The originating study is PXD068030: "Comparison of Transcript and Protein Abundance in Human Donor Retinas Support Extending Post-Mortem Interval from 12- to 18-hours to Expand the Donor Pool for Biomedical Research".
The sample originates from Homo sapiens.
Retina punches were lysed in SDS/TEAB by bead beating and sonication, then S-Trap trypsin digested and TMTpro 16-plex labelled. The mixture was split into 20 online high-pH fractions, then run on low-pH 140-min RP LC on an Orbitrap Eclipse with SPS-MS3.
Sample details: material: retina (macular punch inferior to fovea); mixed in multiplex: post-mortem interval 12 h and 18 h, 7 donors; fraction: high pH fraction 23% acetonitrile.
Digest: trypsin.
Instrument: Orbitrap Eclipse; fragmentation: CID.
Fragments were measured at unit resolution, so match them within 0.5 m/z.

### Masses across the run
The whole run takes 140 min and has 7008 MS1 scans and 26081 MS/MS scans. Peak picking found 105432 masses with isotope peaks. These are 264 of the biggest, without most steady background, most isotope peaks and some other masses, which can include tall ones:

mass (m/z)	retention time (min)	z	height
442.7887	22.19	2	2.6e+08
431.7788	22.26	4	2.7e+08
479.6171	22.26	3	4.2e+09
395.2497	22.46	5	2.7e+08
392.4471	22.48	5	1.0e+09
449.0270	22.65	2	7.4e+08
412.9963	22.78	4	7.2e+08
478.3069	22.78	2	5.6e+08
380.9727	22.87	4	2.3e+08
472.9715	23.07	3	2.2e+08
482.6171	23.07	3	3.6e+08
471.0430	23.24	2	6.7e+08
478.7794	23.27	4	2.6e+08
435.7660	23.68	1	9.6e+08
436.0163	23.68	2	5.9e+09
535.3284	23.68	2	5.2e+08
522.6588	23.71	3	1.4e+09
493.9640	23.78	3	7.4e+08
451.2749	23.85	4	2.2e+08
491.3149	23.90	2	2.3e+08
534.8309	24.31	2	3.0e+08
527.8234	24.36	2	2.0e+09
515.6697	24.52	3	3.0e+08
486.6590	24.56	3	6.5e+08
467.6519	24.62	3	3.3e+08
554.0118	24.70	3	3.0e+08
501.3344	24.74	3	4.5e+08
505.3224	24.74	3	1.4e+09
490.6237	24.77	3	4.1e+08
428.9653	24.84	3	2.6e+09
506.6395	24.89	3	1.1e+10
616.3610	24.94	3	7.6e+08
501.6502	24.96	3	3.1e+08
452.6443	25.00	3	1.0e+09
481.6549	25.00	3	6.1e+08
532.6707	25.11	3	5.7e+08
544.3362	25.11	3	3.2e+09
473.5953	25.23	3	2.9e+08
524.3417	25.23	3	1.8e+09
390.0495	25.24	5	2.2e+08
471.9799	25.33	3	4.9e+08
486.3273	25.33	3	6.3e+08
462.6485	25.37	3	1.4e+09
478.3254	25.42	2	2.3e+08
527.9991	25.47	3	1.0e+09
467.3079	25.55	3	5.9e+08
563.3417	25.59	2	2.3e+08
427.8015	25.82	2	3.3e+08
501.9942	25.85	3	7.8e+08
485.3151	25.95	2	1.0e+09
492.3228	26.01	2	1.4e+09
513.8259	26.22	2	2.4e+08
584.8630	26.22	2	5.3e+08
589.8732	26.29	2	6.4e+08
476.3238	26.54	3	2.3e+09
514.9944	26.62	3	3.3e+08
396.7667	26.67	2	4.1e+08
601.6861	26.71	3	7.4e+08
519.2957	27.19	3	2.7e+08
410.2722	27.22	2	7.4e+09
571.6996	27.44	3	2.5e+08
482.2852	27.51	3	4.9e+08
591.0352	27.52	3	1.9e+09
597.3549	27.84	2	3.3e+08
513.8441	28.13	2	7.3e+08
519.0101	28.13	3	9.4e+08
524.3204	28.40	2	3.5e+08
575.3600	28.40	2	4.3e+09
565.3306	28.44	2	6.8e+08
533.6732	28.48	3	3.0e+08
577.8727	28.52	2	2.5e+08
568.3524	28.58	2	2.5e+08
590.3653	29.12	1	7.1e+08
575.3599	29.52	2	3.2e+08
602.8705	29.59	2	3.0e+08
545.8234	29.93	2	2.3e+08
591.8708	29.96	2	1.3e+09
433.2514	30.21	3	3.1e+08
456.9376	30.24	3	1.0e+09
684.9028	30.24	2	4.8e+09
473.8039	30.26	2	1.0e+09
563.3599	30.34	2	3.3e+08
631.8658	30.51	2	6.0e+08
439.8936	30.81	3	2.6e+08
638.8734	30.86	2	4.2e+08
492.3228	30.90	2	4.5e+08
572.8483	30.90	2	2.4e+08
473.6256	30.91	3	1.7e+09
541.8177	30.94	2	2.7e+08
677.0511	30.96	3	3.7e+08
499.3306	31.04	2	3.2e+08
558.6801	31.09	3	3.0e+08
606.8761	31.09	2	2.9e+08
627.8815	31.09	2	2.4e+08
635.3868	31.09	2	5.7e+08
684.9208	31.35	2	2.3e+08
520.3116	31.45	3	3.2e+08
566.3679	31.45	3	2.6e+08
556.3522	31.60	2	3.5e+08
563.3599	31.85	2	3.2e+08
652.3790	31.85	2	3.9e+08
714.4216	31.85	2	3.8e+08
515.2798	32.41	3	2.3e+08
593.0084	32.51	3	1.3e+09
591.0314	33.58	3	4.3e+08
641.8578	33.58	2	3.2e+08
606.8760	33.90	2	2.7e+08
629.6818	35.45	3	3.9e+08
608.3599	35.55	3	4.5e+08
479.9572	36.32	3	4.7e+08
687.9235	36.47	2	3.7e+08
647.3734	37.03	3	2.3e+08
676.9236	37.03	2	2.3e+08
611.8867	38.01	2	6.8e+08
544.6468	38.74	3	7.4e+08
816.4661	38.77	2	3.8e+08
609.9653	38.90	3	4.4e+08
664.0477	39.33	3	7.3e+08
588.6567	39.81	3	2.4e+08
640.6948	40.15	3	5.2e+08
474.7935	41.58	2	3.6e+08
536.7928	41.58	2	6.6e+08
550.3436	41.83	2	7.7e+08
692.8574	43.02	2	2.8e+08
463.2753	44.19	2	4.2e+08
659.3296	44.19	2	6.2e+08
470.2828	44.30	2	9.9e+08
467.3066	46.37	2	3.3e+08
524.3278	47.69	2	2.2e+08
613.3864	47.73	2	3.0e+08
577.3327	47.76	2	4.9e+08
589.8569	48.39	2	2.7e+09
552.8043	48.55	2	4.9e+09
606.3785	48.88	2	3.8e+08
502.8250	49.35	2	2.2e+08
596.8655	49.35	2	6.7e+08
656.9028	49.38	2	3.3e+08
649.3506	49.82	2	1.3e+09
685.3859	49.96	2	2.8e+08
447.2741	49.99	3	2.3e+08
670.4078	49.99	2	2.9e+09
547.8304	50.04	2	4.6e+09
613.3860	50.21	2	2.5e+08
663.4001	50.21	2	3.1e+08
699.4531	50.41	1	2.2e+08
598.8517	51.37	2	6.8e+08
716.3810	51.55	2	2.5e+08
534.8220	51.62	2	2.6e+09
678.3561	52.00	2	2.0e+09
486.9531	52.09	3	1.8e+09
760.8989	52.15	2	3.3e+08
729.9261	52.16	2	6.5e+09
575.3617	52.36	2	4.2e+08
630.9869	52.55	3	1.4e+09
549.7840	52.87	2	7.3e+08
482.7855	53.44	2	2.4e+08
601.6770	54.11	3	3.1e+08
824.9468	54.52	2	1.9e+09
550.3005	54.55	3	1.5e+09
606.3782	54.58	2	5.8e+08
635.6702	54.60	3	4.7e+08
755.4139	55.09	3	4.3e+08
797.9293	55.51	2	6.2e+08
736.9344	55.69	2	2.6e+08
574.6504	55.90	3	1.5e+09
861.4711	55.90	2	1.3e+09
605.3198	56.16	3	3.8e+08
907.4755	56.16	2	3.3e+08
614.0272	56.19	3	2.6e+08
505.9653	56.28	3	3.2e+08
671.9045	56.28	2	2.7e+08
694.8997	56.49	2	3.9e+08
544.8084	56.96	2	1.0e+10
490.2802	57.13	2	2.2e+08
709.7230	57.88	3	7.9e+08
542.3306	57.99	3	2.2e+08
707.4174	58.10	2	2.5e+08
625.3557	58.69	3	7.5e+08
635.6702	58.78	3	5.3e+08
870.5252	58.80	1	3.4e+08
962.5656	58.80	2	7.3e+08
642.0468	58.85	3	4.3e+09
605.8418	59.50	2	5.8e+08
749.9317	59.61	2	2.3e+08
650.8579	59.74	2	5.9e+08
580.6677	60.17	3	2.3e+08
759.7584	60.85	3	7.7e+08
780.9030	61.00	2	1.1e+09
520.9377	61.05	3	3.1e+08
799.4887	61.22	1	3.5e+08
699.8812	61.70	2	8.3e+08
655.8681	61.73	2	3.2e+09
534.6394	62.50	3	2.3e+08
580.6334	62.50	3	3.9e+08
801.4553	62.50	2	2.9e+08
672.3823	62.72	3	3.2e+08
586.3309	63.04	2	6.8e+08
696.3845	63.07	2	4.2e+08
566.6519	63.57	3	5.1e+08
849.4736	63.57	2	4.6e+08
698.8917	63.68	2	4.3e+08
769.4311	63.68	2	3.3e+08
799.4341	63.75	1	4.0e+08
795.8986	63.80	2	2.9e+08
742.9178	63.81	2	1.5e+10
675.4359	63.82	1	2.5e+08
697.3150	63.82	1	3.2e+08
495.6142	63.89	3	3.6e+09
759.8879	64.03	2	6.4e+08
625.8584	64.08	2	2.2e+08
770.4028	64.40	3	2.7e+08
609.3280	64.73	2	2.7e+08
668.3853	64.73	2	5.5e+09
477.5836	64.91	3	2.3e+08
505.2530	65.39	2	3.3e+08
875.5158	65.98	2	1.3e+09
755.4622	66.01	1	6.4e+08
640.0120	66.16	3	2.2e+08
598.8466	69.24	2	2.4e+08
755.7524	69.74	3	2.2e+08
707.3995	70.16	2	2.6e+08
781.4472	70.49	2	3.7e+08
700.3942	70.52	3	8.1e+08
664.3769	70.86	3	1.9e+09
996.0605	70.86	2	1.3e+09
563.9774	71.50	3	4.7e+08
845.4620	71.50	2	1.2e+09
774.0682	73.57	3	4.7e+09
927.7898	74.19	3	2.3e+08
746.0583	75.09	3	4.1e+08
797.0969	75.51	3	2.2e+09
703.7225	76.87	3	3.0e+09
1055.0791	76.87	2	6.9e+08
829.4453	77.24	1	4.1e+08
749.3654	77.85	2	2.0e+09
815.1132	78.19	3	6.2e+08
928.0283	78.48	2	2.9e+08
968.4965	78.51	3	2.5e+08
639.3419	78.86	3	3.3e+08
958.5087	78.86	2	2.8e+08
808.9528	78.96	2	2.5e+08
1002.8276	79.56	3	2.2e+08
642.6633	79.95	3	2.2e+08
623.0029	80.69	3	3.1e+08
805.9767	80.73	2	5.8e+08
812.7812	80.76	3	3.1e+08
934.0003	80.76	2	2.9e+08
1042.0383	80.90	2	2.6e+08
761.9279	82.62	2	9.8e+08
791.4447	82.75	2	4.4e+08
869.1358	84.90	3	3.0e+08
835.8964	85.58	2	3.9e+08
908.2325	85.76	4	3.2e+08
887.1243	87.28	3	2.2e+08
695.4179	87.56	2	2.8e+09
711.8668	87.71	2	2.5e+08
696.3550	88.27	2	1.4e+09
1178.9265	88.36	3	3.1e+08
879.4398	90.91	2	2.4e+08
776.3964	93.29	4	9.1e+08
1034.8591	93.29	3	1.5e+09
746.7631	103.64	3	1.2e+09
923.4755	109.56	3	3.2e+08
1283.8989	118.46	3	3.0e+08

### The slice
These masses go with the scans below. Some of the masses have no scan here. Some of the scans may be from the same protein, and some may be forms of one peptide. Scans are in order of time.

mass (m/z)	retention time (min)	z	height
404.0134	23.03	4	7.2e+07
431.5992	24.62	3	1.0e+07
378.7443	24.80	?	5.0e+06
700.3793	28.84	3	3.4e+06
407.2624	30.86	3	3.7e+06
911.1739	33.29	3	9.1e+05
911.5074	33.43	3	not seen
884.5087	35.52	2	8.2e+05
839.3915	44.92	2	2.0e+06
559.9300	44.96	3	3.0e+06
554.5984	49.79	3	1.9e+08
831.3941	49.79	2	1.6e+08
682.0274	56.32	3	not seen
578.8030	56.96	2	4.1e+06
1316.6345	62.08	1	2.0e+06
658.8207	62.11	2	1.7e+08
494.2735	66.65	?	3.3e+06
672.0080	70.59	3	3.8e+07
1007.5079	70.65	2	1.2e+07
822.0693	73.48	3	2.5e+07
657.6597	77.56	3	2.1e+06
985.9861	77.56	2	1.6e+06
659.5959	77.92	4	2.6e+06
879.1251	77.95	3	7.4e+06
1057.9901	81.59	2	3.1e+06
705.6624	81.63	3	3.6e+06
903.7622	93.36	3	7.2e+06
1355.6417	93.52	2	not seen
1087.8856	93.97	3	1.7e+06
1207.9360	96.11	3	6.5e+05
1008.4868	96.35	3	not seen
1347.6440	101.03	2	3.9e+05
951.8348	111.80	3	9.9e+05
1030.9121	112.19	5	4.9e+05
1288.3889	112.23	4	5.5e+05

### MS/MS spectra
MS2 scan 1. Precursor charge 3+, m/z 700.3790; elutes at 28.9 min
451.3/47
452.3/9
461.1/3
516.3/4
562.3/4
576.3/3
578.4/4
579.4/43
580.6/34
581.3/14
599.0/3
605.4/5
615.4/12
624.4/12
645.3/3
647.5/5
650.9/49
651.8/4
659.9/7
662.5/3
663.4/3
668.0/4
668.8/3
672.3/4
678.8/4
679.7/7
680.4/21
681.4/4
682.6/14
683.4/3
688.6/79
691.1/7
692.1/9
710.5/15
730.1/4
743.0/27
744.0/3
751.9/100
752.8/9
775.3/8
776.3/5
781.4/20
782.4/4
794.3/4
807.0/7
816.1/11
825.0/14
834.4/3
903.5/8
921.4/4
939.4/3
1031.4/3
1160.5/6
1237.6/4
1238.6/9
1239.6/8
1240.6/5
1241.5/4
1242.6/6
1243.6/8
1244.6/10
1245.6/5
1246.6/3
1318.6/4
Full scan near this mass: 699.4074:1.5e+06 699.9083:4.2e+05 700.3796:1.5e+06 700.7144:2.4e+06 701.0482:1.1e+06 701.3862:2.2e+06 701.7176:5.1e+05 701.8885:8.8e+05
Peak assignments: 451.3 (y1 +K[TMTpro]), 579.4 (y2 +Q), 680.4 (y3 +T), 781.4 (y4 +T), 599.0 (y8²⁺), 576.3 (b3 +[TMTpro]-EAA), 647.5 (b4 +A), 775.3 (b5 +Q), 903.5 (b6 +Q), 516.3 (b7²⁺ +Q), 1160.5 (b8 +E), 580.6 (b8²⁺), 624.4 (b9²⁺ +S), 1318.6 (b10 +A), 659.9 (b10²⁺), 710.5 (b11²⁺ +T), 562.3 (y2-NH3), 662.5 (y3-H2O), 615.4 (b9-H2O²⁺), 650.9 (b10-H2O²⁺), 751.9 (b12-H2O²⁺), 816.1 (b13-H2O²⁺), 452.3 (y1+i), 681.4 (y3+i), 776.3 (b5+i), 782.4 (y4+i)
Best hit: [TMTpro]-EAAAQQQESATTQK[TMTpro] (very strong)
Protein: Rhodopsin (RHO, P08100)

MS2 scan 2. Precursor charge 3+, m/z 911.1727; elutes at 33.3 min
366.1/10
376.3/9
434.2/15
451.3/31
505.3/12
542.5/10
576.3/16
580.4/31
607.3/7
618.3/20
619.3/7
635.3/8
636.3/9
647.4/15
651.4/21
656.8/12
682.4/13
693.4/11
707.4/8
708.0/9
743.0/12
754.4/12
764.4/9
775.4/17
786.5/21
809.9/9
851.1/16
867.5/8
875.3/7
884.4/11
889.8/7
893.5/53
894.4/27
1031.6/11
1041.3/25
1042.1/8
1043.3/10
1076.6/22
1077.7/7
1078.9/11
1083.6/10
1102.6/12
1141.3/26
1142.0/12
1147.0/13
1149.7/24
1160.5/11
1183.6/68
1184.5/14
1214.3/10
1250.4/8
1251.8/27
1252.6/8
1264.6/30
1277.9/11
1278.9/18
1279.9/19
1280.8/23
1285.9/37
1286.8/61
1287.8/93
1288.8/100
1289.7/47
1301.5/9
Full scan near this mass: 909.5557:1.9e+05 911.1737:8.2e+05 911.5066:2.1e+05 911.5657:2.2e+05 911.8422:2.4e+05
Against scan 1, this peptide measures about 632.38 Da heavier. The peaks in common include that scan's b3, b4, b5, b8 and y1.
Peak assignments: 451.3 (y1 +K[TMTpro]), 580.4 (y2 +E), 651.4 (y3 +A), 1083.6 (y4 +K[TMTpro]), 542.5 (y4²⁺), 656.8 (y6²⁺ +TQ), 707.4 (y7²⁺ +T), 743.0 (y8²⁺ +A), 786.5 (y9²⁺ +S), 851.1 (y10²⁺ +E), 1043.3 (y13²⁺ +QQQ), 1078.9 (y14²⁺ +A), 1149.7 (y16²⁺ +AA), 434.2 (b1 +[TMTpro]-E), 505.3 (b2 +A), 576.3 (b3 +A), 647.4 (b4 +A), 775.4 (b5 +Q), 1031.6 (b7 +QQ), 1160.5 (b8 +E), 1041.3 (b14²⁺), 1076.6 (b15²⁺ +A), 1141.3 (b16²⁺ +E)
Best hit: [TMTpro]-EAAAQQQESATTQK[TMTpro]AEK[TMTpro] (very strong)
Protein: Rhodopsin (RHO, P08100)

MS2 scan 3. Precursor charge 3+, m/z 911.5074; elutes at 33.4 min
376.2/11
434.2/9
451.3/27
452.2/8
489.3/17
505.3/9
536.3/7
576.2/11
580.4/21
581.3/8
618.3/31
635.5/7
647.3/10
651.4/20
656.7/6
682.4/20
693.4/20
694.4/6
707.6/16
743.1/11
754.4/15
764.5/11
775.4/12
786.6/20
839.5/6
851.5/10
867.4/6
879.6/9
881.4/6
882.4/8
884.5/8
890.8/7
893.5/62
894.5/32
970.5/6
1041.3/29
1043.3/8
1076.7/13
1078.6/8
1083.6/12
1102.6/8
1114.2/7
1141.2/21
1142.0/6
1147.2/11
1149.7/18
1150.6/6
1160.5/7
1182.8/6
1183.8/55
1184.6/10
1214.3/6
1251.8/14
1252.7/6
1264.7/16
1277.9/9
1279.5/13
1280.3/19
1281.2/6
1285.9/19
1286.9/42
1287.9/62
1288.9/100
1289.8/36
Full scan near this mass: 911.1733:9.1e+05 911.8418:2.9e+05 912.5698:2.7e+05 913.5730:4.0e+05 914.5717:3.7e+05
Peak assignments: 451.3 (y1 +K[TMTpro]), 580.4 (y2 +E), 651.4 (y3 +A), 1083.6 (y4 +K[TMTpro]), 707.6 (y7²⁺ +TTQ), 743.1 (y8²⁺ +A), 786.6 (y9²⁺ +S), 1043.3 (y13²⁺), 1078.6 (y14²⁺ +A), 1114.2 (y15²⁺ +A), 1149.7 (y16²⁺ +A), 434.2 (b1 +[TMTpro]-E), 505.3 (b2 +A), 576.2 (b3 +A), 647.3 (b4 +A), 775.4 (b5 +Q), 1160.5 (b8 +QQE), 1041.3 (b14²⁺), 1076.7 (b15²⁺ +A), 1141.2 (b16²⁺ +E), 452.2 (y1+i), 581.3 (y2+i)
Best hit: [TMTpro]-EAAAQQQESATTQK[TMTpro]AEK[TMTpro] via the M+1 peak (very strong)
Protein: Rhodopsin (RHO, P08100)

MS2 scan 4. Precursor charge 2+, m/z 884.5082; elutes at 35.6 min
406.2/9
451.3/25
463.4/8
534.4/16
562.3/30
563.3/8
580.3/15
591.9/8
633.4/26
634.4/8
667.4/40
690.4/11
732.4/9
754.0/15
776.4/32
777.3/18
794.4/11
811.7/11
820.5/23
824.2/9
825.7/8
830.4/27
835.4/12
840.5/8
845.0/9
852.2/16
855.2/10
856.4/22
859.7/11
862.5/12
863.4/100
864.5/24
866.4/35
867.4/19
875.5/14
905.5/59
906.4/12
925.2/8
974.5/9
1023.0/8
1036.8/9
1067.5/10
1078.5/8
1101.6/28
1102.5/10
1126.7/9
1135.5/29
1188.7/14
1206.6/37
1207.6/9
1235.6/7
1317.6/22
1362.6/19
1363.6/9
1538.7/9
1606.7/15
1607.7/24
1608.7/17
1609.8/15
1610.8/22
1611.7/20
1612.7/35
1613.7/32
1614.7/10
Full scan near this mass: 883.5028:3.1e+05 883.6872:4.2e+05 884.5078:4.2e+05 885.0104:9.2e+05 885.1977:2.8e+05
Peak assignments: 451.3 (y1 +K[TMTpro]), 580.3 (y2 +E), 667.4 (y3 +S), 863.4 (y5 +PV), 1078.5 (y7 +SQ), 1135.5 (y8 +G), 1206.6 (y9 +A), 1362.6 (y11 +GV), 406.2 (b1 +[TMTpro]-T), 463.4 (b2 +G), 562.3 (b3 +V), 633.4 (b4 +A), 690.4 (b5 +G), 905.5 (b7 +SQ), 1101.6 (b9 +PV), 1317.6 (b11 +SE), 534.4 (a3), 875.5 (prec-H2O²⁺), 634.4 (b4+i), 864.5 (y5+i), 906.4 (b7+i), 1102.5 (b9+i), 1207.6 (y9+i), 1363.6 (y11+i)
Best hit: [TMTpro]-TGVAGSQPVSEK[TMTpro] (very strong)
Protein: Vesicle transport protein USE1 (USE1, Q9NZ43)

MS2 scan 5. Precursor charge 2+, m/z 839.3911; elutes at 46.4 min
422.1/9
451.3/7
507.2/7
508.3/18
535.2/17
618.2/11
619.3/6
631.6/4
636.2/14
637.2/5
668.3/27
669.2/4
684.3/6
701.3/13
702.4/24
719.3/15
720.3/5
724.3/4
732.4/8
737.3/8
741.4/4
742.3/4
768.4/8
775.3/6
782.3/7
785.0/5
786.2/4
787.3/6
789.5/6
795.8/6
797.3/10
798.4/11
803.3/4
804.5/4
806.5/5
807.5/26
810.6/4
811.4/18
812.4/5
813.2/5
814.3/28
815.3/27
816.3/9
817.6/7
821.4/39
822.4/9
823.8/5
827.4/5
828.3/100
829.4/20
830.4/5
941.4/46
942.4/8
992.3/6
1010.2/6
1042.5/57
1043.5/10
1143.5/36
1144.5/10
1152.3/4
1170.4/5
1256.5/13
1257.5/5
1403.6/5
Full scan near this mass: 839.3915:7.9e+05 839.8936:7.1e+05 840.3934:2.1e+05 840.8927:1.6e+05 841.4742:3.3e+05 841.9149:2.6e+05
Peak assignments: 451.3 (y1 +K[TMTpro]), 508.3 (y2 +G), 668.3 (y3 +C[Carbamidomethyl]), 828.3 (y4 +C[Carbamidomethyl]), 941.4 (y5 +I), 1042.5 (y6 +T), 1143.5 (y7 +T), 1256.5 (y8 +L), 1403.6 (y9 +M[Oxidation]), 702.4 (y9²⁺), 782.3 (y10²⁺ +C[Carbamidomethyl]), 422.1 (b3 +NC[Carbamidomethyl]M[Oxidation]), 535.2 (b4 +L), 636.2 (b5 +T), 737.3 (b6 +T), 1010.2 (b8 +IC[Carbamidomethyl]), 1170.4 (b9 +C[Carbamidomethyl]), 811.4 (y4-NH3), 618.2 (b5-H2O), 719.3 (b6-H2O), 992.3 (b8-H2O), 1152.3 (b9-H2O), 507.2 (a4), 637.2 (b5+i), 669.2 (y3+i), 812.4 (y4-NH3+i), 829.4 (y4+i), 942.4 (y5+i), 1043.5 (y6+i), 1144.5 (y7+i), 1257.5 (y8+i)
Best hit: NC[Carbamidomethyl]M[Oxidation]LTTIC[Carbamidomethyl]C[Carbamidomethyl]GK[TMTpro] (very strong)
Protein: Rhodopsin (RHO, P08100)

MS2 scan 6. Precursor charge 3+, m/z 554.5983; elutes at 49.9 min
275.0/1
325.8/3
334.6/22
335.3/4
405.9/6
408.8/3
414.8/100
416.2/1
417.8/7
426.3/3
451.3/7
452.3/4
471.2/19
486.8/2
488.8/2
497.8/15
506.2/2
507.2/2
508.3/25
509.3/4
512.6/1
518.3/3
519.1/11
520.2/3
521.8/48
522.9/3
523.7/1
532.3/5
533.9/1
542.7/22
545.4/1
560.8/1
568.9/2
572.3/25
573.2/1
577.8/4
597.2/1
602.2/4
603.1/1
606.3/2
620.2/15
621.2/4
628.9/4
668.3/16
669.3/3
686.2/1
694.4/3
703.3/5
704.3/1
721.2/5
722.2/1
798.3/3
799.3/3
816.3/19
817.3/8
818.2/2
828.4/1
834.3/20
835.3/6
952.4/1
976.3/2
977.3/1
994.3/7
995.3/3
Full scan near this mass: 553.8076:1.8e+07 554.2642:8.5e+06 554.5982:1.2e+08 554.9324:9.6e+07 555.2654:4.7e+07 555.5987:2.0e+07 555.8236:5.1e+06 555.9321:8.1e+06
Relative to scan 5, the neutral mass is about 15.99 Da lighter. The peaks in common include that scan's y1, y2 and y3. Shifted by that mass, divided by the ion's charge: scan 5's b4 to 519.1, b5 to 620.2, b6 to 721.2, b8 to 994.3, y9²⁺ to 694.4.
Peak assignments: 451.3 (y1 +K[TMTpro]), 508.3 (y2 +G), 668.3 (y3 +C[Carbamidomethyl]), 334.6 (y3²⁺), 414.8 (y4²⁺ +C[Carbamidomethyl]), 471.2 (y5²⁺ +I), 521.8 (y6²⁺ +T), 572.3 (y7²⁺ +T), 628.9 (y8²⁺ +L), 694.4 (y9²⁺ +M), 519.1 (b4), 620.2 (b5 +T), 721.2 (b6 +T), 834.3 (b7 +I), 417.8 (b7²⁺), 994.3 (b8 +C[Carbamidomethyl]), 497.8 (b8²⁺), 577.8 (b9²⁺ +C[Carbamidomethyl]), 606.3 (b10²⁺ +G), 602.2 (b5-H2O), 816.3 (b7-H2O), 976.3 (b8-H2O), 509.3 (y2+i), 520.2 (b4+i), 621.2 (b5+i), 669.3 (y3+i), 722.2 (b6+i), 817.3 (b7-H2O+i), 835.3 (b7+i), 995.3 (b8+i)
Best hit: NC[Carbamidomethyl]MLTTIC[Carbamidomethyl]C[Carbamidomethyl]GK[TMTpro] (very strong)
Protein: Rhodopsin (RHO, P08100)

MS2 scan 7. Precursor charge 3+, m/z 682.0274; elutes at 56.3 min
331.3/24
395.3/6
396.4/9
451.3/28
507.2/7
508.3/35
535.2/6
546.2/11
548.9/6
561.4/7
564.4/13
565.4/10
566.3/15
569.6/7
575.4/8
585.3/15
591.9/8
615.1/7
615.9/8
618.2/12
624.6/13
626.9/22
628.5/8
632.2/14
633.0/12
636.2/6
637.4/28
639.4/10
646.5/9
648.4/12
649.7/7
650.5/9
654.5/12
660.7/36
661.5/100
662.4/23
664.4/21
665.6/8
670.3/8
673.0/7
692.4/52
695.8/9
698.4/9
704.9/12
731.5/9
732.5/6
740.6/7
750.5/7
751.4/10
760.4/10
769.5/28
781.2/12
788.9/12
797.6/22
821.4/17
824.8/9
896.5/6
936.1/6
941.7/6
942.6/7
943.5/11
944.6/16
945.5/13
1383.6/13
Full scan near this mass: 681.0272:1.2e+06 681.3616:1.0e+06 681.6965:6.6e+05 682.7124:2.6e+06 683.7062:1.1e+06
Peak assignments: 451.3 (y1 +K[TMTpro]), 564.4 (y2 +I), 661.5 (y3 +P), 821.4 (b5), 626.9 (b9²⁺), 331.3 (y3²⁺ or b4²⁺), 692.4 (b10²⁺ or y9²⁺), 797.6 (b12²⁺ or y11-H2O²⁺), 1383.6 (b10 or y9), 662.4 (y3+i)
Best hit: [TMTpro]-AGLN[Deamidated]C[Carbamidomethyl]STENMPIK[TMTpro] (weak) / [TMTpro]-AGLNC[Carbamidomethyl]STEN[Deamidated]MPIK[TMTpro] (weak)
Too few site-determining ions to place the modification firmly.
Protein: Eukaryotic translation initiation factor 2 subunit 1 (EIF2S1, P05198)

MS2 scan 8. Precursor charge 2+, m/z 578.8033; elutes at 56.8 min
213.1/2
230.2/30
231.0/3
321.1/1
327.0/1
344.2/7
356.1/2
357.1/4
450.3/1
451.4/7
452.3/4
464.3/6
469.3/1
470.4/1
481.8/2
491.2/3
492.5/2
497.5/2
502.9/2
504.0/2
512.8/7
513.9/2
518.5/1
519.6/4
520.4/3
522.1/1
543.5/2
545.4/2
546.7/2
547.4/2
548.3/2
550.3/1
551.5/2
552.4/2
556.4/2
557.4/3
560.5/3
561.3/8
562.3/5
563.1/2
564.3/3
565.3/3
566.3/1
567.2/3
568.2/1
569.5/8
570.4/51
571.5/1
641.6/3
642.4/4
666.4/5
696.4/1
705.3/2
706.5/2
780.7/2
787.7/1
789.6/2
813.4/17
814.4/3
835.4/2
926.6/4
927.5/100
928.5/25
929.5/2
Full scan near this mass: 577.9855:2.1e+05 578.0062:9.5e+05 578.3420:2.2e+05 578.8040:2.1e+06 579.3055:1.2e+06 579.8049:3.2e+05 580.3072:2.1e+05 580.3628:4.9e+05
Peak assignments: 230.2 (y2 +PN), 344.2 (y3 +N), 491.2 (y4 +F), 705.3 (y6 +LT), 452.3 (b1 +[TMTpro]-M[Oxidation]), 565.3 (b2 +L), 666.4 (b3 +T), 813.4 (b4 +F), 927.5 (b5 +N), 213.1 (y2-NH3), 814.4 (b4+i), 928.5 (b5+i)
Best hit: [TMTpro]-M[Oxidation]LTFNPN (very strong)
Protein: Mitogen-activated protein kinase 3 (MAPK3, P27361)

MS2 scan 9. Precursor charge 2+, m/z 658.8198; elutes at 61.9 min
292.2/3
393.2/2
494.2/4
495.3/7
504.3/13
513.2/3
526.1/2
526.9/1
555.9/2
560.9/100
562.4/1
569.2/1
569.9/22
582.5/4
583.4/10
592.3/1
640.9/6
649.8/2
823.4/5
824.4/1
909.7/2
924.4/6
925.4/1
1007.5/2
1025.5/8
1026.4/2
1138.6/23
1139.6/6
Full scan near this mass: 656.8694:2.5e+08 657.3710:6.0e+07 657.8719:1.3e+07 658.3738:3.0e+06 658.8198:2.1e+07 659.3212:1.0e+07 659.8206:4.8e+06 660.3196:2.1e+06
Peak assignments: 292.2 (y2 +IC[Carbamidomethyl]), 393.2 (y3 +T), 494.2 (y4 +T), 823.4 (b4), 924.4 (b5 +T), 1025.5 (b6 +T), 1138.6 (b7 +I), 1007.5 (b6-H2O), 824.4 (b4+i), 925.4 (b5+i), 1026.4 (b6+i), 1139.6 (b7+i)
Best hit: [TMTpro]-NC[Carbamidomethyl]MLTTIC[Carbamidomethyl] (very strong)
Protein: Rhodopsin (RHO, P08100)

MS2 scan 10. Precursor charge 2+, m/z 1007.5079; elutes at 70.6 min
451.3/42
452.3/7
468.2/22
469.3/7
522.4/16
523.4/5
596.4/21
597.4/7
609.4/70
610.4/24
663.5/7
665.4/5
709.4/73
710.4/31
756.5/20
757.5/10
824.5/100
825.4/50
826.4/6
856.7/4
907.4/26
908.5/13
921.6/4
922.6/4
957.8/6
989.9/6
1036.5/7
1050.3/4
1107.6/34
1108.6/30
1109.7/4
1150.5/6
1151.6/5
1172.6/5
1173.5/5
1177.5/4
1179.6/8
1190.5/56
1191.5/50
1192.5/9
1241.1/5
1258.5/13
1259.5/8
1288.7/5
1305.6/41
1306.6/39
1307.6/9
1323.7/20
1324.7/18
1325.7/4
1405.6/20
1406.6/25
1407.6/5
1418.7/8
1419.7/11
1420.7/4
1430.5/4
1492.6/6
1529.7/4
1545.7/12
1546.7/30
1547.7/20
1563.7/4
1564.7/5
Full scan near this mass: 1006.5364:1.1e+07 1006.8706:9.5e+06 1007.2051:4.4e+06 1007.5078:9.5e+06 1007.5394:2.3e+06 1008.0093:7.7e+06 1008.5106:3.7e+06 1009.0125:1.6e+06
Peak assignments: 451.3 (y1 +K[TMTpro]), 522.4 (y2 +A), 609.4 (y3 +S), 756.5 (y4 +F), 907.4 (y5 +C[Trioxidation]), 1190.5 (y8 +PDA), 1305.6 (y9 +D), 1418.7 (y10 +I), 1546.7 (y11 +Q), 468.2 (b1 +[TMTpro]-Y), 596.4 (b2 +Q), 709.4 (b3 +I), 824.5 (b4 +D), 921.6 (b5 +P), 1036.5 (b6 +D), 1107.6 (b7 +A), 1258.5 (b8 +C[Trioxidation]), 1405.6 (b9 +F), 1492.6 (b10 +S), 1563.7 (b11 +A), 1172.6 (y8-H2O), 1288.7 (y9-NH3), 1529.7 (y11-NH3), 1545.7 (b11-H2O), 452.3 (y1+i), 469.3 (b1+i), 523.4 (y2+i), 597.4 (b2+i), 610.4 (y3+i), 710.4 (b3+i), 757.5 (y4+i), 825.4 (b4+i), 908.5 (y5+i), 1108.6 (b7+i), 1191.5 (y8+i), 1259.5 (b8+i), 1306.6 (y9+i), 1547.7 (y11+i), 1564.7 (b11+i)
Best hit: [TMTpro]-YQIDPDAC[Trioxidation]FSAK[TMTpro] (strong)
Protein: Non-selective voltage-gated ion channel VDAC1 (VDAC1, P21796)

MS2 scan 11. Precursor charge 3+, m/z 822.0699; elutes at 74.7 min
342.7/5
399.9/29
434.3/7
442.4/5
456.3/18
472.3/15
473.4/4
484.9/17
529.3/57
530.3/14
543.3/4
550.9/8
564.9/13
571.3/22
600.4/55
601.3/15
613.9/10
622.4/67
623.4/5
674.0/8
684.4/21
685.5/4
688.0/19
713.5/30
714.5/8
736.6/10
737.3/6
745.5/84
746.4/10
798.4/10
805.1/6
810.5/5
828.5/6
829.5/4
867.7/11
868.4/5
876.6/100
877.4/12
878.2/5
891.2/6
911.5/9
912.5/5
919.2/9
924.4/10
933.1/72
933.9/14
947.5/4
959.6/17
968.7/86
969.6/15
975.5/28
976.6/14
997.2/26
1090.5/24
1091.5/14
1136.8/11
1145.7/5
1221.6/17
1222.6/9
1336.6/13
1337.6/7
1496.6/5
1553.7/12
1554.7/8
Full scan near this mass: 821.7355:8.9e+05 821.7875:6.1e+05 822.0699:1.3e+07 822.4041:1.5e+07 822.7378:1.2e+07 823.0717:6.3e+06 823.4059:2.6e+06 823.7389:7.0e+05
Peak assignments: 472.3 (y4), 529.3 (y5 +G), 600.4 (y6 +A), 713.5 (y7 +I), 828.5 (y8 +D), 975.5 (y9 +F), 1090.5 (y10 +D), 1221.6 (y11 +M), 1336.6 (y12 +D), 1496.6 (y13 +C[Carbamidomethyl]), 1553.7 (y14 +G), 891.2 (y16²⁺ +NL), 947.5 (y17²⁺ +I), 434.3 (b1 +[TMTpro]-E), 571.3 (b2 +H), 684.4 (b3 +I), 342.7 (b3²⁺), 798.4 (b4 +N), 399.9 (b4²⁺), 911.5 (b5 +L), 456.3 (b5²⁺), 484.9 (b6²⁺ +G), 564.9 (b7²⁺ +C[Carbamidomethyl]), 622.4 (b8²⁺ +D), 688.0 (b9²⁺ +M), 745.5 (b10²⁺ +D), 876.6 (b12²⁺ +FD), 933.1 (b13²⁺ +I), 997.2 (b15²⁺ +AG), 1145.7 (b18²⁺ +PSI), 959.6 (b14-H2O²⁺), 1136.8 (b18-H2O²⁺), 543.3 (a2), 968.7 (b14²⁺ or b6), 473.4 (y4+i), 530.3 (y5+i), 601.3 (y6+i), 685.5 (b3+i), 714.5 (y7+i), 912.5 (b5+i), 976.6 (y9+i), 1091.5 (y10+i), 1222.6 (y11+i), 1337.6 (y12+i), 1554.7 (y14+i)
Best hit: [TMTpro]-EHINLGC[Carbamidomethyl]DMDFDIAGPSIR (very strong)
Protein: Non-selective voltage-gated ion channel VDAC1 (VDAC1, P21796)

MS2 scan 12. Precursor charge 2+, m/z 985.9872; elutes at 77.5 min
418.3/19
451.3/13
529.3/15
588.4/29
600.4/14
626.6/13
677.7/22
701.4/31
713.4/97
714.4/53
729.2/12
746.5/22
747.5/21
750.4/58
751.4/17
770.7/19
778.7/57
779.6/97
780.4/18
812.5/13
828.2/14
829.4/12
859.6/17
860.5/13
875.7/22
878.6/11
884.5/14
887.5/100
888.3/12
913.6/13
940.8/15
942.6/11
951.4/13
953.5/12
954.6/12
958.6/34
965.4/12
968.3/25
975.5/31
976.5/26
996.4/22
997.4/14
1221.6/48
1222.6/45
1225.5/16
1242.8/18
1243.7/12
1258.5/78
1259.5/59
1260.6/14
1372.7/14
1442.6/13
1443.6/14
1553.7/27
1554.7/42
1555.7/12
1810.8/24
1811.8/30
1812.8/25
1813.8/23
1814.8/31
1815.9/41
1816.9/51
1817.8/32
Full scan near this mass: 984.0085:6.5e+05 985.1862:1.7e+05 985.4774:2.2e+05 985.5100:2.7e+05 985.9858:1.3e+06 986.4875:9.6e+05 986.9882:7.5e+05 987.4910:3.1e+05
Relative to scan 11, this peptide measures about 493.23 Da lighter. The peaks in common include that scan's y5, y6, y7, y9, y11 and y14. Moved by the same mass: scan 11's b5 to 418.3 (b1 here).
Peak assignments: 529.3 (y5), 600.4 (y6 +A), 713.4 (y7 +I), 975.5 (y9 +FD), 1221.6 (y11 +MD), 1553.7 (y14 +GC[Carbamidomethyl]D), 418.3 (b1 +[TMTpro]-L), 750.4 (b4 +GC[Carbamidomethyl]D), 996.4 (b6 +MD), 1258.5 (b8 +FD), 1442.6 (b10 +IA), 714.4 (y7+i), 751.4 (b4+i), 997.4 (b6+i), 1222.6 (y11+i), 1259.5 (b8+i), 1443.6 (b10+i)
Best hit: [TMTpro]-LGC[Carbamidomethyl]DMDFDIAGPSIR (very strong)
Protein: Non-selective voltage-gated ion channel VDAC1 (VDAC1, P21796)

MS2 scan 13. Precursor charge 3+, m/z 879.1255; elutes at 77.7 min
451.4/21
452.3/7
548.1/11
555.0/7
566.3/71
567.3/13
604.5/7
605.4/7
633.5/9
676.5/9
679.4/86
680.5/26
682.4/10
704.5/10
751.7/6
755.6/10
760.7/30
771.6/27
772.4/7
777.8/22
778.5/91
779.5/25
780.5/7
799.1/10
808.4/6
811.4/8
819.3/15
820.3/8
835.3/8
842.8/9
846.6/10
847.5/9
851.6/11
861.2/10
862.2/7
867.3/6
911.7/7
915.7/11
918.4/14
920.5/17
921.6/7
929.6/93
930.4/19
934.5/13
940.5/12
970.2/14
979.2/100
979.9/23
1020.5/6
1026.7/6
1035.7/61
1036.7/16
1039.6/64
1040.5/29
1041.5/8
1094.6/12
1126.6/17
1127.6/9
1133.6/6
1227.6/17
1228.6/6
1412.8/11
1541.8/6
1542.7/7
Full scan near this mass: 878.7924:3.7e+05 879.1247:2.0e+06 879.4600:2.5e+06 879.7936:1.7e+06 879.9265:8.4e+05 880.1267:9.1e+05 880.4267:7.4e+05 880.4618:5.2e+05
Peak assignments: 451.4 (y1 +K[TMTpro]), 566.3 (y2 +D), 679.4 (y3 +L), 778.5 (y4 +V), 934.5 (y6 +GV), 1094.6 (y7 +C[Carbamidomethyl]), 676.5 (y9²⁺ +QE), 755.6 (y11²⁺ +TG), 799.1 (y12²⁺ +S), 682.4 (b3 +[TMTpro]-MFV), 811.4 (b4 +E), 940.5 (b5 +E), 1039.6 (b6 +V), 1126.6 (b7 +S), 1227.6 (b8 +T), 1412.8 (b10 +GQ), 1541.8 (b11 +E), 771.6 (b11²⁺), 851.6 (b12²⁺ +C[Carbamidomethyl]), 929.6 (b14²⁺ +GV), 979.2 (b15²⁺ +V), 1035.7 (b16²⁺ +L), 920.5 (b14-H2O²⁺), 970.2 (b15-H2O²⁺), 1026.7 (b16-H2O²⁺), 452.3 (y1+i), 567.3 (y2+i), 680.5 (y3+i), 779.5 (y4+i), 1040.5 (b6+i), 1127.6 (b7+i), 1228.6 (b8+i), 1542.7 (b11+i)
Best hit: [TMTpro]-MFVEEVSTGQEC[Carbamidomethyl]GVVLDK[TMTpro] (very strong)
Protein: Alanine--tRNA ligase, cytoplasmic (AARS1, P49588)

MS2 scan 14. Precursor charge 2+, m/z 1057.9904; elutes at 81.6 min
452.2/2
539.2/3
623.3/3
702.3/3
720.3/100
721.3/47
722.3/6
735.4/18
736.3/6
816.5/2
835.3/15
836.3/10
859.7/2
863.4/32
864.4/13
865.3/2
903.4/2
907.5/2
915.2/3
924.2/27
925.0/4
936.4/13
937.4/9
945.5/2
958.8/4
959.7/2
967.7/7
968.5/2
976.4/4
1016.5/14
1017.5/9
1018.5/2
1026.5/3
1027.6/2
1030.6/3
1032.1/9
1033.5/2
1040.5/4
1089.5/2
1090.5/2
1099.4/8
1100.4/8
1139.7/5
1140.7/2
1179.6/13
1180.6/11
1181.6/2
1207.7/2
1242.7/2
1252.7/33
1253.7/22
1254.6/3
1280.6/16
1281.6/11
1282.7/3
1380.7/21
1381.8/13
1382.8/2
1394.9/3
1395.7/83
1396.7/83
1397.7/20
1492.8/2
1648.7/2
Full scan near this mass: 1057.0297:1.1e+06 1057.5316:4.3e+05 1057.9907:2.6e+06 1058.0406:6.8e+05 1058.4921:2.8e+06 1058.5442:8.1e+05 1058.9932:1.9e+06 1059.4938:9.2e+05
Peak assignments: 623.3 (y5), 720.3 (y6 +P), 835.3 (y7 +D), 936.4 (y8 +T), 1099.4 (y9 +Y), 903.4 (b4), 1016.5 (b5 +L), 1179.6 (b6 +Y), 1280.6 (b7 +T), 1395.7 (b8 +D), 1492.8 (b9 +P), 702.3 (y6-H2O), 721.3 (y6+i), 836.3 (y7+i), 937.4 (y8+i), 1017.5 (b5+i), 1180.6 (b6+i), 1281.6 (b7+i), 1396.7 (b8+i)
Best hit: [TMTpro]-YFC[Carbamidomethyl]QLYTDPPQESY (strong)
Protein: Cell adhesion molecule 1 (CADM1, Q9BY67)

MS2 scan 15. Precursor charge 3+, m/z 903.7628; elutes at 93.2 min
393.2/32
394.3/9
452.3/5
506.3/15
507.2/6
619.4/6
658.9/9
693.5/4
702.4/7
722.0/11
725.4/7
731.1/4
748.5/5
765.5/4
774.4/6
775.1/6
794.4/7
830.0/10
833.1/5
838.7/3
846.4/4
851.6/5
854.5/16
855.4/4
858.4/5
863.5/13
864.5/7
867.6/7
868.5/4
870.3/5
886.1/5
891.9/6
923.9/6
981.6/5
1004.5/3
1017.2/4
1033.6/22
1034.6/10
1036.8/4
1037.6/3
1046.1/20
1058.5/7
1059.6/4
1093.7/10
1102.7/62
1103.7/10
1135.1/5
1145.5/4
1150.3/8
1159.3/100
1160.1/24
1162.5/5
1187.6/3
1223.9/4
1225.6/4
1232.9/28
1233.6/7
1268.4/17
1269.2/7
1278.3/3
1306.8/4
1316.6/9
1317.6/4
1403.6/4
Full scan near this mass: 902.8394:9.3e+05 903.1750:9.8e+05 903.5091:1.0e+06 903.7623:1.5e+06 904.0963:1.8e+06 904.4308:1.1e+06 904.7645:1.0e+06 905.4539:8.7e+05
Peak assignments: 393.2 (y3 +FAR), 506.3 (y4 +I), 619.4 (y5 +L), 748.5 (y6 +E), 863.5 (y7 +D), 1033.6 (y9 +GL), 1162.5 (y10 +E), 1306.8 (y12 +GS), 452.3 (b1 +[TMTpro]-F), 725.4 (b3 +C[Carbamidomethyl]L), 854.5 (b4 +E), 1058.5 (b6 +GM[Oxidation]), 1187.6 (b7 +E), 1316.6 (b8 +E), 658.9 (b8²⁺), 1403.6 (b9 +S), 774.4 (b11²⁺ +GS), 867.6 (b13²⁺ +EG), 923.9 (b14²⁺ +L), 981.6 (b15²⁺ +D), 1046.1 (b16²⁺ +E), 1102.7 (b17²⁺ +L), 1159.3 (b18²⁺ +I), 1232.9 (b19²⁺ +F), 1268.4 (b20²⁺ +A), 846.4 (y7-NH3), 722.0 (b10-H2O²⁺), 830.0 (b12-H2O²⁺), 858.4 (b13-H2O²⁺), 1093.7 (b17-H2O²⁺), 394.3 (y3+i), 507.2 (y4+i), 855.4 (b4+i), 864.5 (y7+i), 1034.6 (y9+i), 1059.6 (b6+i), 1317.6 (b8+i)
Best hit: [TMTpro]-FC[Carbamidomethyl]LEGM[Oxidation]EESGSEGLDELIFAR (very strong)
Protein: Cytosolic non-specific dipeptidase (CNDP2, Q96KP4)

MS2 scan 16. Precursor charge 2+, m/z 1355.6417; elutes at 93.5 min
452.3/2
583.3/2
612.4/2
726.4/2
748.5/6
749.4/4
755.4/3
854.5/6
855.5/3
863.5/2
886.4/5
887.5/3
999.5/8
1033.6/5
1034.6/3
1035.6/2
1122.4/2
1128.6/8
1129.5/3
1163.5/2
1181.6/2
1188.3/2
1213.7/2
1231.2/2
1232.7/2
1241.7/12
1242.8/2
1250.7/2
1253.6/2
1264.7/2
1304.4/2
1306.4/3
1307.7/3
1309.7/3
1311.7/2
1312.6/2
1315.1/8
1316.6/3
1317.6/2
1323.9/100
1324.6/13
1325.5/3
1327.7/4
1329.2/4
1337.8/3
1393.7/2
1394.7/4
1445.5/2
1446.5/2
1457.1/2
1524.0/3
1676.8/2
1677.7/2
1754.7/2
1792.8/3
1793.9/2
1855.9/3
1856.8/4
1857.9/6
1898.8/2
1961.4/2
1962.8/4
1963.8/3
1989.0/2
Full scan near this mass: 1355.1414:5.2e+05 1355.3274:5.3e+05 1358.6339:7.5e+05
Peak assignments: 748.5 (y6), 863.5 (y7 +D), 1033.6 (y9 +GL), 1393.7 (y13), 1855.9 (y17), 452.3 (b1 +[TMTpro]-F), 612.4 (b2 +C[Carbamidomethyl]), 854.5 (b4 +LE), 1316.6 (b8), 1676.8 (b12), 749.4 (y6+i), 855.5 (b4+i), 1034.6 (y9+i), 1317.6 (b8+i), 1677.7 (b12+i)
Best hit: [TMTpro]-FC[Carbamidomethyl]LEGM[Oxidation]EESGSEGLDELIFAR via the M+1 peak (strong)
Protein: Cytosolic non-specific dipeptidase (CNDP2, Q96KP4)

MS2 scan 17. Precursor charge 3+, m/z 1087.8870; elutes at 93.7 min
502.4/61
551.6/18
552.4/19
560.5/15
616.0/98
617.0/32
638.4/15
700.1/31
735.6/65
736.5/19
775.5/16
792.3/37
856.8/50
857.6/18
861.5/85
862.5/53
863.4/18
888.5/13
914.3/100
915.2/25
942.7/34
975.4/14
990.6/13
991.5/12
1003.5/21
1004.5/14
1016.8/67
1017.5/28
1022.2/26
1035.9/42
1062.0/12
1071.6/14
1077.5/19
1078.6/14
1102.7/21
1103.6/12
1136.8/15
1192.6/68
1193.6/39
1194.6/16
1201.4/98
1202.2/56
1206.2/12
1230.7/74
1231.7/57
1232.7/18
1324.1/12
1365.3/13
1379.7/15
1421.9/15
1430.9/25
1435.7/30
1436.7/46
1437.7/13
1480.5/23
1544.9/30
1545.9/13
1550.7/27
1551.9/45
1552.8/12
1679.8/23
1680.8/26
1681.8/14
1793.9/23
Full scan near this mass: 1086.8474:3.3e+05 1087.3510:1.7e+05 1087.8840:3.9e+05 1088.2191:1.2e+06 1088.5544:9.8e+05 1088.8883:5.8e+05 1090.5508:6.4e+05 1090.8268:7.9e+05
Peak assignments: 861.5 (y7), 990.6 (y8 +E), 1077.5 (y9 +S), 1192.6 (y10 +D), 1435.7 (y12 +GW), 1550.7 (y13 +D), 1679.8 (y14 +E), 1016.8 (y18²⁺), 638.4 (b3 +[TMTpro]-IYG), 775.5 (b4 +H), 888.5 (b5 +L), 1003.5 (b6 +D), 502.4 (b6²⁺), 1102.7 (b7 +V), 1230.7 (b8 +Q), 616.0 (b8²⁺), 700.1 (b10²⁺ +PA), 735.6 (b11²⁺ +A), 792.3 (b12²⁺ +L), 856.8 (b13²⁺ +E), 914.3 (b14²⁺ +D), 942.7 (b15²⁺ +G), 1035.9 (b16²⁺ +W), 1136.8 (b18²⁺ +DS), 1201.4 (b19²⁺ +E), 1071.6 (y19-H2O²⁺), 862.5 (y7+i), 1004.5 (b6+i), 1078.6 (y9+i), 1103.6 (b7+i), 1193.6 (y10+i), 1231.7 (b8+i), 1680.8 (y14+i)
Best hit: [TMTpro]-IYGHLDVQPAALEDGWDSEPFTLVER (very strong)
Protein: Cytosolic non-specific dipeptidase (CNDP2, Q96KP4)

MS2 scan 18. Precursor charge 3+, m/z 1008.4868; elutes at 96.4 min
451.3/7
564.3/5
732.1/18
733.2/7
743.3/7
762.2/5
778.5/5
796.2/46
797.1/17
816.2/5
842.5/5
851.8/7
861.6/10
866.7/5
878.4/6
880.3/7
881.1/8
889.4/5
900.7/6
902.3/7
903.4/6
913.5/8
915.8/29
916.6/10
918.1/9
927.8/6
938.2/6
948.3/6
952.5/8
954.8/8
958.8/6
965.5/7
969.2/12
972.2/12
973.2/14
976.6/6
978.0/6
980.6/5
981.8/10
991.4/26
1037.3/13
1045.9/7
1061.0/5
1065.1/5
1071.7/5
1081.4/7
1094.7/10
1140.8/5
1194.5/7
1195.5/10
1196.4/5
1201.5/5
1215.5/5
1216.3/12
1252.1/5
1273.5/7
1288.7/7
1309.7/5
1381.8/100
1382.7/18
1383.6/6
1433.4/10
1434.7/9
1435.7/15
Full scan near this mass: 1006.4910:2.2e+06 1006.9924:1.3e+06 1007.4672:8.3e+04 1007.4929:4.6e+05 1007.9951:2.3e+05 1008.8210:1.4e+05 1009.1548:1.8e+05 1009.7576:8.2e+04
Peak assignments: 952.5 (y8), 1081.4 (y9 +E), 1194.5 (y10 +L), 1433.4 (y13 +PAA), 1309.7 (y23²⁺), 778.5 (b4), 732.1 (b10²⁺), 796.2 (b11²⁺ +Q), 880.3 (b13²⁺ +PA), 915.8 (b14²⁺ +A), 972.2 (b15²⁺ +L), 980.6 (b6-H2O), 913.5 (a5)
Best hit: [TMTpro]-TVC[Carbamidomethyl]IYGHLDVQPAALEDGWDSEPF (strong)
Protein: Cytosolic non-specific dipeptidase (CNDP2, Q96KP4)

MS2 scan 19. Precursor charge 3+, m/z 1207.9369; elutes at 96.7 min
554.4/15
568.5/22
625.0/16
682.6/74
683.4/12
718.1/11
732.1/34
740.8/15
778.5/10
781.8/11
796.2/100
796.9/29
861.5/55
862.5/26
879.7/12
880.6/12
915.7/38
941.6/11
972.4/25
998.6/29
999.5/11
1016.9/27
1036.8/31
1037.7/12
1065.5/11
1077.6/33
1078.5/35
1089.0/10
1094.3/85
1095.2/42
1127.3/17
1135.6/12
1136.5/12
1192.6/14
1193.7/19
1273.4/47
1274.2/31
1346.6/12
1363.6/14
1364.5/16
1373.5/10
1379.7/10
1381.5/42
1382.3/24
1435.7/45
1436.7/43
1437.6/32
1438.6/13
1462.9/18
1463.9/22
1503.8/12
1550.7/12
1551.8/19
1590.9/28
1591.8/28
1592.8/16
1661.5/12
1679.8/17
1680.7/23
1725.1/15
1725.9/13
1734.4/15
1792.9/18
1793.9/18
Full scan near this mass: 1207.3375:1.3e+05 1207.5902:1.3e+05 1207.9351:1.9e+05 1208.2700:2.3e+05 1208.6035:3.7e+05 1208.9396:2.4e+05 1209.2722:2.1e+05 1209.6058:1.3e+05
Against scan 17, the neutral mass is about 360.15 Da heavier. Recurring here: that scan's y7, y9, y10, y12, y13, y14 and y18²⁺. Shifted by that mass, divided by the ion's charge: scan 17's b3 to 998.6 (b6 here), b4 to 1135.6 (b7 here), b6 to 1363.6 (b9 here), b6²⁺ to 682.6 (b9²⁺ here), b7 to 1462.9 (b10 here).
Peak assignments: 861.5 (y7), 1077.6 (y9 +SE), 1192.6 (y10 +D), 1435.7 (y12 +GW), 1550.7 (y13 +D), 1679.8 (y14 +E), 1792.9 (y15 +L), 1016.9 (y18²⁺ +PAA), 778.5 (b4), 941.6 (b5 +Y), 998.6 (b6 +G), 1135.6 (b7 +H), 568.5 (b7²⁺), 625.0 (b8²⁺ +L), 1363.6 (b9 +D), 682.6 (b9²⁺), 1462.9 (b10 +V), 732.1 (b10²⁺), 1590.9 (b11 +Q), 796.2 (b11²⁺), 915.7 (b14²⁺ +PAA), 972.4 (b15²⁺ +L), 1036.8 (b16²⁺ +E), 1094.3 (b17²⁺ +D), 1273.4 (b20²⁺ +GWD), 1381.5 (b22²⁺ +SE), 862.5 (y7+i), 999.5 (b6+i), 1436.7 (y12+i), 1591.8 (b11+i), 1793.9 (y15+i)
Best hit: [TMTpro]-TVC[Carbamidomethyl]IYGHLDVQPAALEDGWDSEPFTLVER (very strong)
Protein: Cytosolic non-specific dipeptidase (CNDP2, Q96KP4)

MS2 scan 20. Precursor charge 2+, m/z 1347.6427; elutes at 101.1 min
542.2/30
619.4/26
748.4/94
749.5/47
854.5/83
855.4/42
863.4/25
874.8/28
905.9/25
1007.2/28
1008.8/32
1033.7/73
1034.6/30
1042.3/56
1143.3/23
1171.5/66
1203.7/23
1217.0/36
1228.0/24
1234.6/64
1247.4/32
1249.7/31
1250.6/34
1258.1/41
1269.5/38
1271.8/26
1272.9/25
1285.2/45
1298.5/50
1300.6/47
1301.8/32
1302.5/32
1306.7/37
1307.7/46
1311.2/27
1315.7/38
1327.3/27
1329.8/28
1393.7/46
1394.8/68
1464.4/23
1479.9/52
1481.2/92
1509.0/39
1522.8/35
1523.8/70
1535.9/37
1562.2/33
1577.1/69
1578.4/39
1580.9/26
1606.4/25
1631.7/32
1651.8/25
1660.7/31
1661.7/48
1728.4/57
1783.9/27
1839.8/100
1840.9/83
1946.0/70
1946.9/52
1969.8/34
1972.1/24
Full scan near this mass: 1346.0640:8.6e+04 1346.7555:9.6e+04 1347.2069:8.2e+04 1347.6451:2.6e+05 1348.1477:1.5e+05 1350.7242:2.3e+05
Peak assignments: 619.4 (y5), 748.4 (y6 +E), 863.4 (y7 +D), 1033.7 (y9 +GL), 1249.7 (y11 +SE), 1306.7 (y12 +G), 1393.7 (y13 +S), 1522.8 (y14 +E), 1651.8 (y15 +E), 1839.8 (y17 +GM), 854.5 (b4), 1171.5 (b7 +GME), 1300.6 (b8 +E), 1660.7 (b12), 1946.0 (b15 +GLD), 749.5 (y6+i), 855.4 (b4+i), 1034.6 (y9+i), 1301.8 (b8+i), 1840.9 (y17+i), 1946.9 (b15+i)
Best hit: [TMTpro]-FC[Carbamidomethyl]LEGMEESGSEGLDELIFAR via the M+1 peak (very strong)
Protein: Cytosolic non-specific dipeptidase (CNDP2, Q96KP4)

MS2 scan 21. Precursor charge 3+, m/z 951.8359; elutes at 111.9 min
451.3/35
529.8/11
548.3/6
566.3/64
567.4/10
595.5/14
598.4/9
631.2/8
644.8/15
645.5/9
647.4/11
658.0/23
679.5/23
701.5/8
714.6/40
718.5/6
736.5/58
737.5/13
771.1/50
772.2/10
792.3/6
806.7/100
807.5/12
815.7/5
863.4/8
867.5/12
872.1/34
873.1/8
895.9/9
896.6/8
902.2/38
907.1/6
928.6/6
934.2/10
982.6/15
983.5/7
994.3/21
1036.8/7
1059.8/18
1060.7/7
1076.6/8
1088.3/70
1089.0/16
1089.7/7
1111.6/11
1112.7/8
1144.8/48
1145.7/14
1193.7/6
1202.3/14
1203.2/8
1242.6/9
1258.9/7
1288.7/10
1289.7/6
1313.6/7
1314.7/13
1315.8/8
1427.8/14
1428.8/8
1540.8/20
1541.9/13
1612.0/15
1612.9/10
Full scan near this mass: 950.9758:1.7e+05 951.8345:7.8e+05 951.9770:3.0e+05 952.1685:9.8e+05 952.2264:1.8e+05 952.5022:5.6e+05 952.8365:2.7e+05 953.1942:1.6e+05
Peak assignments: 451.3 (y1 +K[TMTpro]), 566.3 (y2 +D), 679.5 (y3 +L), 736.5 (y4 +G), 867.5 (y5 +M), 982.6 (y6 +D), 1111.6 (y7 +E), 1242.6 (y8 +M), 1313.6 (y9 +A), 647.4 (b3 +[TMTpro]-QVD), 1314.7 (b9), 1427.8 (b10 +L), 714.6 (b10²⁺), 1540.8 (b11 +L), 771.1 (b11²⁺), 1612.0 (b12 +A), 806.7 (b12²⁺), 872.1 (b13²⁺ +M), 994.3 (b15²⁺ +ED), 1059.8 (b16²⁺ +M), 1088.3 (b17²⁺ +G), 1144.8 (b18²⁺ +L), 548.3 (y2-H2O), 718.5 (y4-H2O), 1202.3 (b19²⁺ or y19-H2O²⁺), 567.4 (y2+i), 737.5 (y4+i), 983.5 (y6+i), 1112.7 (y7+i), 1315.8 (b9+i), 1428.8 (b10+i), 1541.9 (b11+i), 1612.9 (b12+i)
Best hit: [TMTpro]-QVDPLNEDVLLAMEDMGLDK[TMTpro] (very strong)
Protein: Serine/threonine-protein kinase SIK3 (SIK3, Q9Y2K2)

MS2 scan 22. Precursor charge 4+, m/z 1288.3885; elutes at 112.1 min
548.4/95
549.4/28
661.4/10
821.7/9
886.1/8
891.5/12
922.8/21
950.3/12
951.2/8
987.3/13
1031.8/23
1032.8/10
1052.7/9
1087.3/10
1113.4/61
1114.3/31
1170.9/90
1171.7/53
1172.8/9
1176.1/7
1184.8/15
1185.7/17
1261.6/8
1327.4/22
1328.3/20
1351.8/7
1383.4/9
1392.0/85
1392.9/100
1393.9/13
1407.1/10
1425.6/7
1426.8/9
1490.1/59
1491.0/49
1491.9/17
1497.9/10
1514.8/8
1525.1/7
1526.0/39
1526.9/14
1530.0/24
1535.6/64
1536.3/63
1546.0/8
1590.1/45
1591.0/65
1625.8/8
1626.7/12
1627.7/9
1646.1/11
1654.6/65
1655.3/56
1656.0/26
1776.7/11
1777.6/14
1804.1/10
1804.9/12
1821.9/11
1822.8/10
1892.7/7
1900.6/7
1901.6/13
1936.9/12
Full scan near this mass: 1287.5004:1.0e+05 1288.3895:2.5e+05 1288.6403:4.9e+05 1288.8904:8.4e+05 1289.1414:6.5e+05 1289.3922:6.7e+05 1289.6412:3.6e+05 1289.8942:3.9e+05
Peak assignments: 548.4 (y2 +PK[TMTpro]), 661.4 (y3 +L), 891.5 (y5 +DD), 1351.8 (y9), 922.8 (y13²⁺), 987.3 (y14²⁺ +E), 1087.3 (y16²⁺ +AE), 1626.7 (y25²⁺), 1425.6 (y34³⁺), 821.7 (b12²⁺), 886.1 (b13²⁺ +E), 950.3 (b14²⁺ +Q), 1031.8 (b15²⁺ +Y), 1113.4 (b16²⁺ +Y), 1170.9 (b17²⁺ +D), 1327.4 (b20²⁺ +PTD), 1392.0 (b21²⁺ +E), 1490.1 (b23²⁺ +PV), 1525.1 (b24²⁺ +A), 1590.1 (b25²⁺ +E), 1654.6 (b26²⁺ +E), 1776.7 (b28²⁺ +PF), 1900.6 (b30²⁺ +TF), 1176.1 (y18-H2O²⁺), 549.4 (y2+i)
Best hit: [TMTpro]-ITVEEALAHPYLEQYYDPTDEPVAEEPFTFAM[Oxidation]ELDDLPK[TMTpro] (strong)
Protein: Mitogen-activated protein kinase 3 (MAPK3, P27361)

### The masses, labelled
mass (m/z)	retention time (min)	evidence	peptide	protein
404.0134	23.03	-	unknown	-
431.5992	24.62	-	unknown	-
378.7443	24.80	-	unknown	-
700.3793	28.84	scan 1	[TMTpro]-EAAAQQQESATTQK[TMTpro]	RHO
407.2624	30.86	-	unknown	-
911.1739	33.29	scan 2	[TMTpro]-EAAAQQQESATTQK[TMTpro]AEK[TMTpro]	RHO
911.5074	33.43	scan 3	[TMTpro]-EAAAQQQESATTQK[TMTpro]AEK[TMTpro] via the M+1 peak	RHO
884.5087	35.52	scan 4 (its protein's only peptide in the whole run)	[TMTpro]-TGVAGSQPVSEK[TMTpro]	USE1 (rests on one peptide)
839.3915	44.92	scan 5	NC[Carbamidomethyl]M[Oxidation]LTTIC[Carbamidomethyl]C[Carbamidomethyl]GK[TMTpro]	RHO
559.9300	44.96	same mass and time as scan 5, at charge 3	NC[Carbamidomethyl]M[Oxidation]LTTIC[Carbamidomethyl]C[Carbamidomethyl]GK[TMTpro]	RHO
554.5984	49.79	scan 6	NC[Carbamidomethyl]MLTTIC[Carbamidomethyl]C[Carbamidomethyl]GK[TMTpro]	RHO
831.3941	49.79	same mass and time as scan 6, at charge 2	NC[Carbamidomethyl]MLTTIC[Carbamidomethyl]C[Carbamidomethyl]GK[TMTpro]	RHO
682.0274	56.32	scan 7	[TMTpro]-AGLN[Deamidated]C[Carbamidomethyl]STENMPIK[TMTpro] (site uncertain)	EIF2S1
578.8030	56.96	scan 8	[TMTpro]-M[Oxidation]LTFNPN	MAPK3
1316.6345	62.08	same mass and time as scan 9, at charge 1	[TMTpro]-NC[Carbamidomethyl]MLTTIC[Carbamidomethyl]	RHO
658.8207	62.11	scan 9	[TMTpro]-NC[Carbamidomethyl]MLTTIC[Carbamidomethyl]	RHO
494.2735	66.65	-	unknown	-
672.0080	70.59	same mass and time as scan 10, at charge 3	[TMTpro]-YQIDPDAC[Trioxidation]FSAK[TMTpro]	VDAC1
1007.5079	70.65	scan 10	[TMTpro]-YQIDPDAC[Trioxidation]FSAK[TMTpro]	VDAC1
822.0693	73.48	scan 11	[TMTpro]-EHINLGC[Carbamidomethyl]DMDFDIAGPSIR	VDAC1
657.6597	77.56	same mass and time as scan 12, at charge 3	[TMTpro]-LGC[Carbamidomethyl]DMDFDIAGPSIR	VDAC1
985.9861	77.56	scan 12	[TMTpro]-LGC[Carbamidomethyl]DMDFDIAGPSIR	VDAC1
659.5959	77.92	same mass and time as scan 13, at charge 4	[TMTpro]-MFVEEVSTGQEC[Carbamidomethyl]GVVLDK[TMTpro]	AARS1
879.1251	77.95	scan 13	[TMTpro]-MFVEEVSTGQEC[Carbamidomethyl]GVVLDK[TMTpro]	AARS1
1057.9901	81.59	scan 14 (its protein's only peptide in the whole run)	[TMTpro]-YFC[Carbamidomethyl]QLYTDPPQESY	CADM1 (rests on one peptide)
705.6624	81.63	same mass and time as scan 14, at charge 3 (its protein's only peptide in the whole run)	[TMTpro]-YFC[Carbamidomethyl]QLYTDPPQESY	CADM1 (rests on one peptide)
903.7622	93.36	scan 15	[TMTpro]-FC[Carbamidomethyl]LEGM[Oxidation]EESGSEGLDELIFAR	CNDP2
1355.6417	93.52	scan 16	[TMTpro]-FC[Carbamidomethyl]LEGM[Oxidation]EESGSEGLDELIFAR via the M+1 peak	CNDP2
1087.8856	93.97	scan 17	[TMTpro]-IYGHLDVQPAALEDGWDSEPFTLVER	CNDP2
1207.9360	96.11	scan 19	[TMTpro]-TVC[Carbamidomethyl]IYGHLDVQPAALEDGWDSEPFTLVER	CNDP2
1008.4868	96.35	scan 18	[TMTpro]-TVC[Carbamidomethyl]IYGHLDVQPAALEDGWDSEPF	CNDP2
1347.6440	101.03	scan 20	[TMTpro]-FC[Carbamidomethyl]LEGMEESGSEGLDELIFAR via the M+1 peak	CNDP2
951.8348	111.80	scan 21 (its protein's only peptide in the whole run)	[TMTpro]-QVDPLNEDVLLAMEDMGLDK[TMTpro]	SIK3 (rests on one peptide)
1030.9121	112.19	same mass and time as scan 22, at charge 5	[TMTpro]-ITVEEALAHPYLEQYYDPTDEPVAEEPFTFAM[Oxidation]ELDDLPK[TMTpro]	MAPK3
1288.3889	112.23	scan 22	[TMTpro]-ITVEEALAHPYLEQYYDPTDEPVAEEPFTFAM[Oxidation]ELDDLPK[TMTpro]	MAPK3

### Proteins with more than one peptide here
- Scans 1, 2, 3, 5, 6 and 9: 4 peptides of Rhodopsin (RHO, P08100). These scans cover residues 232-248 and 315-325 of its 348 residues.
- Scans 8 and 22: 2 peptides of Mitogen-activated protein kinase 3 (MAPK3, P27361). These scans cover residues 310-316 and 319-357 of its 379 residues.
- Scans 10, 11 and 12: 3 peptides of Non-selective voltage-gated ion channel VDAC1 (VDAC1, P21796). These scans cover residues 121-139 and 225-236 of its 283 residues.
- Scans 15, 16, 17, 18, 19 and 20: 4 peptides of Cytosolic non-specific dipeptidase (CNDP2, Q96KP4). These scans cover residues 93-121 and 160-180 of its 475 residues.